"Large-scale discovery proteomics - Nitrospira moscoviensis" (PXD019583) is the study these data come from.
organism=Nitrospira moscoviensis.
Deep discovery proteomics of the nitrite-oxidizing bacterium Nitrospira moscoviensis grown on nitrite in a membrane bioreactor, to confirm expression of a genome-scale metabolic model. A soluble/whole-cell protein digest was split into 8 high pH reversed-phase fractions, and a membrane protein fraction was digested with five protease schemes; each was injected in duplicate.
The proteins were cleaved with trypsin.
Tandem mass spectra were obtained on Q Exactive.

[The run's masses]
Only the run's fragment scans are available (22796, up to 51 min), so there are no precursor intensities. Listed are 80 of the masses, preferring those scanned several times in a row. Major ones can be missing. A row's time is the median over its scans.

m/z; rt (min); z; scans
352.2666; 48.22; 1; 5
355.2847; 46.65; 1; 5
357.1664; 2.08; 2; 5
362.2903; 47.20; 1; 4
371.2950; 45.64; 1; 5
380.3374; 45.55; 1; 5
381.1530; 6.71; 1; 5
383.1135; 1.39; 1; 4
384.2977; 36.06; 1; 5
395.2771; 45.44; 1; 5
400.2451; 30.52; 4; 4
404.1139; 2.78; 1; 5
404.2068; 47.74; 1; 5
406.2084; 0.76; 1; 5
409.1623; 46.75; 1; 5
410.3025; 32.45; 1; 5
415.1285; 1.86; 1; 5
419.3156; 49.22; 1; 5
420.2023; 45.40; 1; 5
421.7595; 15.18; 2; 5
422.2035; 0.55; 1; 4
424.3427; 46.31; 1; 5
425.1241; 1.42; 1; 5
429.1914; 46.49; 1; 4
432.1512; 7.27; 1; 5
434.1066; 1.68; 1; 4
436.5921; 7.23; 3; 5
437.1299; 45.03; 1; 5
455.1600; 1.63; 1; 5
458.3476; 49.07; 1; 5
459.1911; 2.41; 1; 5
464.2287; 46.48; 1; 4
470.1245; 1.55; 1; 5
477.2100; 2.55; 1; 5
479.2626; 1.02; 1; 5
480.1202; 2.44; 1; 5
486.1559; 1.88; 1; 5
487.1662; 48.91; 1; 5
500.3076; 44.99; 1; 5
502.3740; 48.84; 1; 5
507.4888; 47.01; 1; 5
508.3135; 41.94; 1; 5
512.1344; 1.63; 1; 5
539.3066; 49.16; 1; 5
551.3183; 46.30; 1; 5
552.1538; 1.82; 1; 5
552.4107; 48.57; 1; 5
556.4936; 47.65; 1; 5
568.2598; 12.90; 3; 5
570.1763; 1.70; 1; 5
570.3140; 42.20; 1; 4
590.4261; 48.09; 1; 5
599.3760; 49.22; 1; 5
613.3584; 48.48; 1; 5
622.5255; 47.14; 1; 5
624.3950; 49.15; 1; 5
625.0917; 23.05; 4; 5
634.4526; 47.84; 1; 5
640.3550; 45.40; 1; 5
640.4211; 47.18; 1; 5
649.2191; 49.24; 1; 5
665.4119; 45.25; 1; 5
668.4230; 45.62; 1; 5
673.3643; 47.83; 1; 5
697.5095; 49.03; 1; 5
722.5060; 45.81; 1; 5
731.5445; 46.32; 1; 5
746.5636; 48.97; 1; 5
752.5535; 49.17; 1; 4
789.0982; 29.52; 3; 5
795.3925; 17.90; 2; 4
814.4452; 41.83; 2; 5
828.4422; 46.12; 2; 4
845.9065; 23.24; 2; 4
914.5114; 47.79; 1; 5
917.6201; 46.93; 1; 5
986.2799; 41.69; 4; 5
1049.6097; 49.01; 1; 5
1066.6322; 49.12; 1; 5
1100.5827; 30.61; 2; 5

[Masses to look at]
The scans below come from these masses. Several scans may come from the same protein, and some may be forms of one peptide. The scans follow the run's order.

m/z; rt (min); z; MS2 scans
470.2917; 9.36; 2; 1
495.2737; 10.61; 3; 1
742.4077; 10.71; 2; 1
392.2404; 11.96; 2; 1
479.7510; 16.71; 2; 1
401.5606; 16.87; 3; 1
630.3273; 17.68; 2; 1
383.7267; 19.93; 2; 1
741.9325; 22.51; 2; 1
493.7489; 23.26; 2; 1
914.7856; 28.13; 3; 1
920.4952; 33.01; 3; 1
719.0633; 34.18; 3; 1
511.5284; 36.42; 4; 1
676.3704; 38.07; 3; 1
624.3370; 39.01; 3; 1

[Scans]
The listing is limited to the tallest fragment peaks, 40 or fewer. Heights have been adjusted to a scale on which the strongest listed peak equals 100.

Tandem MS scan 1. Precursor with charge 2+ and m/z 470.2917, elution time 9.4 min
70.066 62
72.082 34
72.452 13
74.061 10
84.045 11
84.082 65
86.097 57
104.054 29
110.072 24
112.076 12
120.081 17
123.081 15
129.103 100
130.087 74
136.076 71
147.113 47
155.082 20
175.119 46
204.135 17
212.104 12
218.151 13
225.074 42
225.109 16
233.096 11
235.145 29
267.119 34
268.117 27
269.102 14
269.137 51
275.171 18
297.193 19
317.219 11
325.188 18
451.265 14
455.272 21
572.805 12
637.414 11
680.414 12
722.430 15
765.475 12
Best hit: RQGLPIGAK
Match confidence: very high
From: Large ribosomal subunit protein uL5 (rplE, A0A0K2G9J7)
Matched peaks: 147.113 = y1; 218.151 = y2; 275.171 = y3; 455.272 = b4; 722.430 = b7; 129.103 = y1-H2O; 130.087 = y1-NH3; 70.066 = P immonium; 84.045 = Q-NH3 immonium; 84.082 = K-NH3 immonium; 86.097 = L/I immonium

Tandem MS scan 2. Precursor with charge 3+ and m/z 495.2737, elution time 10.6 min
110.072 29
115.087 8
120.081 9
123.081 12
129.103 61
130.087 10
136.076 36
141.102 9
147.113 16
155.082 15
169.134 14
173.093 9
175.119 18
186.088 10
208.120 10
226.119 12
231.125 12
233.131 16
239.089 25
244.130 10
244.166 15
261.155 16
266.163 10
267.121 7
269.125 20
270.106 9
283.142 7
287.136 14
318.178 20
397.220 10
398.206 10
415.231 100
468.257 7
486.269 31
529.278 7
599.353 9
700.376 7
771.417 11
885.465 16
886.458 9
Best hit: KHYVTAANLAPGNK
Match confidence: very high
From: Uncharacterized protein (NITMOv2_2263, A0A0K2GCT6)
Matched peaks: 147.113 = y1; 261.155 = y2; 318.178 = y3; 415.231 = y4; 208.120 = y4++; 486.269 = y5; 599.353 = y6; 266.163 = b2; 700.376 = b6; 771.417 = b7; 885.465 = b8; 129.103 = y1-H2O; 130.087 = y1-NH3; 244.130 = y2-NH3; 397.220 = y4-H2O; 398.206 = y4-NH3; 155.082 = int. PG; 173.093 = int. TA; 186.088 = int. AN; 226.119 = int. APG; 269.125 = int. PGN; 110.072 = H immonium; 136.076 = Y immonium

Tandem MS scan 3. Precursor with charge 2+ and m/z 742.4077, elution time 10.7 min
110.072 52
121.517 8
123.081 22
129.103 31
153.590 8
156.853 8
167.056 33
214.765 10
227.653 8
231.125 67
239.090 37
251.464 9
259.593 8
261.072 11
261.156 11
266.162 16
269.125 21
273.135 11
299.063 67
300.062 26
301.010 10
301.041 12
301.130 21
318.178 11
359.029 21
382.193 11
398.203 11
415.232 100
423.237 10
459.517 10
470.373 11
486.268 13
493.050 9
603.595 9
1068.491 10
Same neutral mass as scan 2, at another charge and at about the same time. Shared peaks include that scan's b2, y2, y3, y4 and y5.
Best hit: KHYVTAANLAPGNK
Match confidence: high
From: Uncharacterized protein (NITMOv2_2263, A0A0K2GCT6)
Matched peaks: 261.156 = y2; 318.178 = y3; 415.232 = y4; 486.268 = y5; 266.162 = b2; 129.103 = y1-H2O; 398.203 = y4-NH3; 269.125 = int. PGN; 110.072 = H immonium

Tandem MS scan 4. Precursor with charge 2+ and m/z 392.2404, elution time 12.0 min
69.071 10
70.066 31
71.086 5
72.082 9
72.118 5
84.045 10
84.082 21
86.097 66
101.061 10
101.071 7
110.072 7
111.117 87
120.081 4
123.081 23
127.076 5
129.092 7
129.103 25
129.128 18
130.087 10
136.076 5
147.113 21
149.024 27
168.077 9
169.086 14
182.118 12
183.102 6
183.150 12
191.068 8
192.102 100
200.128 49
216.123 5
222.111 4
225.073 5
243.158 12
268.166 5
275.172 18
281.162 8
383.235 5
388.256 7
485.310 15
Best hit: QGLPIGAK
Match confidence: very high
From: Large ribosomal subunit protein uL5 (rplE, A0A0K2G9J7)
Matched peaks: 147.113 = y1; 275.172 = y3; 388.256 = y4; 485.310 = y5; 243.158 = y5++; 129.103 = y1-H2O; 130.087 = y1-NH3; 168.077 = b2-H2O; 281.162 = b3-H2O; 101.071 = a1; 383.235 = prec-H2O++; 268.166 = int. GLP; 70.066 = P immonium; 84.045 = Q-NH3 immonium; 84.082 = K-NH3 immonium; 86.097 = L/I immonium

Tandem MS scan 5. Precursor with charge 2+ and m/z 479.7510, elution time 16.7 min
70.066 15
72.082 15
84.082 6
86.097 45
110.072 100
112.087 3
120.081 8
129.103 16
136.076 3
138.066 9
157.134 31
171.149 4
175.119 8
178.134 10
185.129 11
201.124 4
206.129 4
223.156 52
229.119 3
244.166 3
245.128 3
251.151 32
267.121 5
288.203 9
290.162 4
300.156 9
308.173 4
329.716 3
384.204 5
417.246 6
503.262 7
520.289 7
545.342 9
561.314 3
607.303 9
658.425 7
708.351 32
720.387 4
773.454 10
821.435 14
Best hit: HLGMPFRT
Match confidence: very high
From: Large ribosomal subunit protein uL5 (rplE, A0A0K2G9J7)
Matched peaks: 520.289 = y4; 708.351 = y6; 821.435 = y7; 251.151 = b2; 308.173 = b3; 503.262 = y4-NH3; 290.162 = b3-H2O; 223.156 = a2; 245.128 = int. PF; 70.066 = P immonium; 86.097 = L/I immonium; 110.072 = H immonium; 112.087 = R-NH3 immonium; 120.081 = F immonium
Another precursor seems to contribute: ALDLKELR [z=2] - 175.119 = y1; 185.129 = b2; 288.203 = y2; 300.156 = b3; 417.246 = y3; 545.342 = y4; 658.425 = y5; 773.454 = y6

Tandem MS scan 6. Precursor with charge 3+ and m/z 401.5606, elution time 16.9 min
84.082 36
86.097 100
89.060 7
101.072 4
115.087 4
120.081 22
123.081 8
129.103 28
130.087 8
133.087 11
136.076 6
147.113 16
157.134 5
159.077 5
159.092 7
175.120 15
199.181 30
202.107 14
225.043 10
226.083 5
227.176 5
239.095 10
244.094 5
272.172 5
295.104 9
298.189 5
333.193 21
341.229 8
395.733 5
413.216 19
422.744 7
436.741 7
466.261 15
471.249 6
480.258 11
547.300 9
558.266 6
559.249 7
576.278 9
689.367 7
Best hit: (+27.99)-IRDFRGVSPK
Match confidence: moderate
From: Large ribosomal subunit protein uL5 (rplE, A0A0K2G9J7), if the peptide is right
Matched peaks: 147.113 = y1; 395.733 = y7++; 298.189 = b2; 413.216 = b3; 436.741 = b7++; 480.258 = b8++; 129.103 = y1-H2O; 130.087 = y1-NH3; 471.249 = b8-H2O++; 84.082 = K-NH3 immonium; 86.097 = L/I immonium; 120.081 = F immonium

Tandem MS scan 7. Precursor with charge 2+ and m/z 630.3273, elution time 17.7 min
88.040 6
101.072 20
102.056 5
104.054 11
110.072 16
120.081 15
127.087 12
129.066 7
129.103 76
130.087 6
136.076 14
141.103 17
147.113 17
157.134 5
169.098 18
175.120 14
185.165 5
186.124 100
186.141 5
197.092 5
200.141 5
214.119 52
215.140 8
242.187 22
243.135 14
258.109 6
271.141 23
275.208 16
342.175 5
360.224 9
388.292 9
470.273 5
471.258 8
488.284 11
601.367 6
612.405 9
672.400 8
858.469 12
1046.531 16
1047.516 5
Best hit: NVGMGEAIQNVK
Match confidence: very high
From: Large ribosomal subunit protein uL5 (rplE, A0A0K2G9J7)
Matched peaks: 147.113 = y1; 360.224 = y3; 488.284 = y4; 601.367 = y5; 672.400 = y6; 858.469 = y8; 1046.531 = y10; 214.119 = b2; 271.141 = b3; 129.103 = y1-H2O; 130.087 = y1-NH3; 470.273 = y4-H2O; 471.258 = y4-NH3; 197.092 = b2-NH3; 186.124 = a2; 258.109 = int. GEA; 342.175 = int. QNV; 101.072 = Q immonium; 102.056 = E immonium; 104.054 = M immonium

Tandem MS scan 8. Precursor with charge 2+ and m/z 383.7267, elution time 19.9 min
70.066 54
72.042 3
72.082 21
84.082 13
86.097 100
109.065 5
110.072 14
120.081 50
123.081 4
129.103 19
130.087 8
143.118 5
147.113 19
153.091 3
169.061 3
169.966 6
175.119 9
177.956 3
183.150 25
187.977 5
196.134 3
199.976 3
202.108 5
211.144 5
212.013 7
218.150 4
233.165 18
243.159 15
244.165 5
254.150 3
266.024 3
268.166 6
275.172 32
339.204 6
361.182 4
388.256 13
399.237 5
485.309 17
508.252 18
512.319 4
Compared with scan 4, the neutral mass is about 17.03 Da lighter. The peaks in common include scan 4's y1, y3, y4, y5 and y5++.
Best hit: (-17.03)-QGLPIGAK
Match confidence: very high
From: Large ribosomal subunit protein uL5 (rplE, A0A0K2G9J7)
Matched peaks: 147.113 = y1; 218.150 = y2; 275.172 = y3; 388.256 = y4; 485.309 = y5; 243.159 = y5++; 169.061 = b2; 129.103 = y1-H2O; 130.087 = y1-NH3; 254.150 = a3; 183.150 = int. LP-CO; 211.144 = int. LP; 268.166 = int. GLP; 339.204 = int. PIGA; 70.066 = P immonium; 84.082 = K-NH3 immonium; 86.097 = L/I immonium

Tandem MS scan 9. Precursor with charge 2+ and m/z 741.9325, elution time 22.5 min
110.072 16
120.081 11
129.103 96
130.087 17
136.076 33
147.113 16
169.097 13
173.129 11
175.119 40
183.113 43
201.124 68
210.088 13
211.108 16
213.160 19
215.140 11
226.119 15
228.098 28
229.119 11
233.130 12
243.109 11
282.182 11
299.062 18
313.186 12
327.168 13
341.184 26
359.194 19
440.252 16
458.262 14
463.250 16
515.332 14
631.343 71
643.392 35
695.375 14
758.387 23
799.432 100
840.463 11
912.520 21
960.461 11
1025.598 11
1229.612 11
Best hit: ASSIVILPAPAGTSAK
Match confidence: high
From: Uncharacterized protein (NITMOv2_2263, A0A0K2GCT6)
Matched peaks: 147.113 = y1; 463.250 = y5; 631.343 = y7; 799.432 = y9; 912.520 = y10; 1025.598 = y11; 359.194 = b4; 458.262 = b5; 129.103 = y1-H2O; 130.087 = y1-NH3; 201.124 = y2-NH3; 228.098 = b3-H2O; 341.184 = b4-H2O; 440.252 = b5-H2O; 169.097 = int. PA; 213.160 = int. IV; 226.119 = int. PAG; 282.182 = int. LPA; 327.168 = int. PAGT

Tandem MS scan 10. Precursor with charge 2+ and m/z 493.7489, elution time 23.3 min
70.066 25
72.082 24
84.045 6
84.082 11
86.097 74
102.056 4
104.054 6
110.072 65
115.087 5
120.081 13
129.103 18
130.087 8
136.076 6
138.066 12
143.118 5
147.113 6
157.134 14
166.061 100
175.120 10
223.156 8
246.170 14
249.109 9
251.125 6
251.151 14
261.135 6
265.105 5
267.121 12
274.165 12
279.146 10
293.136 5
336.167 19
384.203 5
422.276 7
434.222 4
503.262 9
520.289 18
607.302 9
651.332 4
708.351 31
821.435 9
Against scan 5, the neutral mass is about 28.00 Da heavier. The peaks in common include scan 5's y4, y6 and y7. Shifted by that mass: scan 5's b2 to 279.146, b3 to 336.167.
Best hit: (+27.99)-HLGMPFRT
Match confidence: high
From: Large ribosomal subunit protein uL5 (rplE, A0A0K2G9J7)
Matched peaks: 520.289 = y4; 651.332 = y5; 708.351 = y6; 821.435 = y7; 166.061 = b1; 279.146 = b2; 336.167 = b3; 434.222 = b7++; 102.056 = y1-H2O; 503.262 = y4-NH3; 261.135 = b2-H2O; 138.066 = a1; 251.151 = a2; 70.066 = P immonium; 86.097 = L/I immonium; 104.054 = M immonium; 110.072 = H immonium; 120.081 = F immonium

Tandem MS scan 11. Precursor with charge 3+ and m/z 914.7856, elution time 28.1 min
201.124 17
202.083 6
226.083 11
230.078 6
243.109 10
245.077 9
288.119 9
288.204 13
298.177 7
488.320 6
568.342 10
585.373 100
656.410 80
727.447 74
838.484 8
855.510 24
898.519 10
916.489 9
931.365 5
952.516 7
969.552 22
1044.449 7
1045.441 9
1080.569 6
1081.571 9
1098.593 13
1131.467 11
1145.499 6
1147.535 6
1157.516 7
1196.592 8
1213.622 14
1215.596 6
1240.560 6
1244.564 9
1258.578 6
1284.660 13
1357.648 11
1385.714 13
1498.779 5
Best hit: VTNN(+0.98)SSGEHGFLLTADENQAAPTVLR
Match confidence: low
Close rivals: VTN(+0.98)NSSGEHGFLLTADENQAAPTVLR (low)
From: EfeO-type cupredoxin-like domain-containing protein (NITMOv2_4492, A0A0K2GIV1)
Matched peaks (best match): 288.204 = y2; 488.320 = y4; 585.373 = y5; 656.410 = y6; 727.447 = y7; 855.510 = y8; 969.552 = y9; 1098.593 = y10; 1213.622 = y11; 1284.660 = y12; 1385.714 = y13; 1498.779 = y14; 201.124 = b2; 1131.467 = b11; 1244.564 = b12; 1357.648 = b13; 568.342 = y5-NH3; 838.484 = y8-NH3; 952.516 = y9-NH3; 1081.571 = y10-NH3; 1196.592 = y11-NH3; 202.083 = int. NN(+0.98)-CO; 230.078 = int. NN(+0.98); 243.109 = int. NQ; 245.077 = int. DE; 288.119 = int. TAD; 298.177 = int. PTV

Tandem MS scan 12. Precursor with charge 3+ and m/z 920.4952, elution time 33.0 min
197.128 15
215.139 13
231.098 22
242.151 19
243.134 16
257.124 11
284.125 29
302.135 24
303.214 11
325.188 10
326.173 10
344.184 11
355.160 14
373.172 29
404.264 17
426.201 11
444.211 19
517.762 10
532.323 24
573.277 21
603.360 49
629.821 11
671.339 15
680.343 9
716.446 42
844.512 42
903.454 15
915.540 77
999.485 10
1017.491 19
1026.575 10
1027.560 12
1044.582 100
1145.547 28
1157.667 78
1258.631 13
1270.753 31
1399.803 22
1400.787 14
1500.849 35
Best hit: no reliable match

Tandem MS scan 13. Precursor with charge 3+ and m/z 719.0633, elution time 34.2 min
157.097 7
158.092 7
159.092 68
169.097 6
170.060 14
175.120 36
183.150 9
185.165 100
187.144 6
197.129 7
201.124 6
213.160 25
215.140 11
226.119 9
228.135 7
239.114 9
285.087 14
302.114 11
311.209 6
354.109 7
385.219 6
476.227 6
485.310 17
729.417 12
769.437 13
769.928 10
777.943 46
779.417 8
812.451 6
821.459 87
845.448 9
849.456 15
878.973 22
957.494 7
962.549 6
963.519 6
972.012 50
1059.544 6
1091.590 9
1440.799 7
Best hit: VIWDSPPLREIGLNYNIR
Match confidence: very high
From: Uncharacterized protein (NITMOv2_2263, A0A0K2GCT6)
Matched peaks: 175.120 = y1; 849.456 = y7; 962.549 = y8; 1091.590 = y9; 729.417 = y12++; 777.943 = y13++; 821.459 = y14++; 878.973 = y15++; 972.012 = y16++; 213.160 = b2; 158.092 = y1-NH3; 385.219 = y3-NH3; 1440.799 = y12-NH3; 769.437 = y13-NH3++; 812.451 = y14-H2O++; 185.165 = a2; 228.135 = int. LN; 302.114 = int. WD; 159.092 = W immonium

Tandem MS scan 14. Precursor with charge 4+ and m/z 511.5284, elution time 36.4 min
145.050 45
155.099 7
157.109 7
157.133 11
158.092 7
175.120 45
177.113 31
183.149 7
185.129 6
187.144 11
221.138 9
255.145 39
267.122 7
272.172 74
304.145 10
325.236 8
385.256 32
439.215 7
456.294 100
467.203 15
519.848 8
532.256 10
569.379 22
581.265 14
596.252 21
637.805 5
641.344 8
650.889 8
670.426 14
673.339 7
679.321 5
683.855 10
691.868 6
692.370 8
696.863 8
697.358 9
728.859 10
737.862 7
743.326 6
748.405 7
Best hit: RM(+15.99)YEFFDRLVTLALPR
Match confidence: very high
From: Large ribosomal subunit protein uL5 (rplE, A0A0K2G9J7)
Matched peaks: 175.120 = y1; 272.172 = y2; 385.256 = y3; 456.294 = y4; 569.379 = y5; 670.426 = y6; 519.848 = y9++; 650.889 = y11++; 304.145 = b2; 596.252 = b4; 743.326 = b5; 581.265 = b8++; 637.805 = b9++; 737.862 = b11++; 157.109 = y1-H2O; 158.092 = y1-NH3; 255.145 = y2-NH3; 532.256 = b4-CH4SO; 679.321 = b5-CH4SO; 728.859 = b11-H2O++; 439.215 = a3; 157.133 = int. LA-CO; 185.129 = int. LA

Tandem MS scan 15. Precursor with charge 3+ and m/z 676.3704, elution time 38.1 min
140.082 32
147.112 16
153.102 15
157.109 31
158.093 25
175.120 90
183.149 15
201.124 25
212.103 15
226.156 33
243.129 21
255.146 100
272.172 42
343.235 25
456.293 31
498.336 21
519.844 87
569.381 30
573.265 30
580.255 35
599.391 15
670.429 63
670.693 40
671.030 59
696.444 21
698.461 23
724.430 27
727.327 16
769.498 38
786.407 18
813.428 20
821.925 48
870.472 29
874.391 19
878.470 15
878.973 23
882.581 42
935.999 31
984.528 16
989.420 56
Relative to scan 14, this peptide measures about 16.00 Da lighter. Recurring here: that scan's y1, y2, y4, y5, y6 and y9++. Shifted by that mass, divided by the ion's charge: scan 14's b4 to 580.255, b5 to 727.327, b8++ to 573.265.
Best hit: RMYEFFDRLVTLALPR
Match confidence: very high
From: Large ribosomal subunit protein uL5 (rplE, A0A0K2G9J7)
Matched peaks: 175.120 = y1; 272.172 = y2; 456.293 = y4; 569.381 = y5; 670.429 = y6; 769.498 = y7; 882.581 = y8; 519.844 = y9++; 724.430 = y12++; 870.472 = y14++; 935.999 = y15++; 580.255 = b4; 727.327 = b5; 874.391 = b6; 989.420 = b7; 573.265 = b8++; 786.407 = b12++; 821.925 = b13++; 878.470 = b14++; 157.109 = y1-H2O; 158.093 = y1-NH3; 255.146 = y2-NH3; 670.693 = prec-NH3+++; 201.124 = int. VT; 671.030 = prec-NH3+++ iso1; 878.973 = b14++ iso1

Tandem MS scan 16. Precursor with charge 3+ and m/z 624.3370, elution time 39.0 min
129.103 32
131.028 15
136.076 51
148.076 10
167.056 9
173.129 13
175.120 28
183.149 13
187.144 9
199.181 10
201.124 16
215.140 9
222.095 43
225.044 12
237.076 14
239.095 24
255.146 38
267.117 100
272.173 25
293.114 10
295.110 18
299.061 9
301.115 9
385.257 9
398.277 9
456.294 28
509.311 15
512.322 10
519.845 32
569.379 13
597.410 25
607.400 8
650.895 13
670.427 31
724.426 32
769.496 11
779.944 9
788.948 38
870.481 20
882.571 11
Compared with scan 15, the neutral mass is about 156.10 Da lighter. The peaks in common include that scan's y2, y4, y5, y6, y7, y9++, y12++ and y14++.
Best hit: MYEFFDRLVTLALPR
Match confidence: very high
From: Large ribosomal subunit protein uL5 (rplE, A0A0K2G9J7)
Matched peaks: 175.120 = y1; 272.173 = y2; 385.257 = y3; 456.294 = y4; 569.379 = y5; 670.427 = y6; 769.496 = y7; 519.845 = y9++; 650.895 = y11++; 724.426 = y12++; 788.948 = y13++; 870.481 = y14++; 295.110 = b2; 255.146 = y2-NH3; 779.944 = y13-H2O++; 267.117 = a2; 173.129 = int. VT-CO; 187.144 = int. TL-CO; 201.124 = int. VT; 215.140 = int. TL; 293.114 = int. YE; 136.076 = Y immonium

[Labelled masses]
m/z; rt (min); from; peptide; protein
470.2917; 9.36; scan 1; RQGLPIGAK; rplE
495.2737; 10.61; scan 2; KHYVTAANLAPGNK; Uncharacterized protein (A0A0K2GCT6)
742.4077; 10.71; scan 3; KHYVTAANLAPGNK; Uncharacterized protein (A0A0K2GCT6)
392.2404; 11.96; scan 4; QGLPIGAK; rplE
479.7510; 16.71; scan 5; HLGMPFRT; rplE
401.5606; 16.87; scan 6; (+27.99)-IRDFRGVSPK (uncertain); rplE, if the peptide is right
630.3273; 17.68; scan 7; NVGMGEAIQNVK; rplE
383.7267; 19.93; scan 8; (-17.03)-QGLPIGAK; rplE
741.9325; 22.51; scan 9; ASSIVILPAPAGTSAK; Uncharacterized protein (A0A0K2GCT6)
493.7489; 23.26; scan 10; (+27.99)-HLGMPFRT; rplE
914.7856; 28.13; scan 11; VTNN(+0.98)SSGEHGFLLTADENQAAPTVLR (site uncertain); EfeO-type cupredoxin-like domain-containing protein (A0A0K2GIV1)
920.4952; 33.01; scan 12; not assigned; -
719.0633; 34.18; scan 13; VIWDSPPLREIGLNYNIR; Uncharacterized protein (A0A0K2GCT6)
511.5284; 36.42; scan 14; RM(+15.99)YEFFDRLVTLALPR; rplE
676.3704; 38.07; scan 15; RMYEFFDRLVTLALPR; rplE
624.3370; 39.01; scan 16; MYEFFDRLVTLALPR; rplE

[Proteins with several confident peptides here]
- Scans 1, 4, 5, 7, 8, 10, 14, 15 and 16: 6 peptides of Large ribosomal subunit protein uL5 (rplE, A0A0K2G9J7). These scans cover residues 73-84, 116-124, 131-146 and 208-215 of its 215 residues. Scan 6 may belong here too.
- Scans 2, 3, 9 and 13: 3 peptides of Uncharacterized protein (NITMOv2_2263, A0A0K2GCT6). These scans cover residues 27-42 and 98-129 of its 142 residues.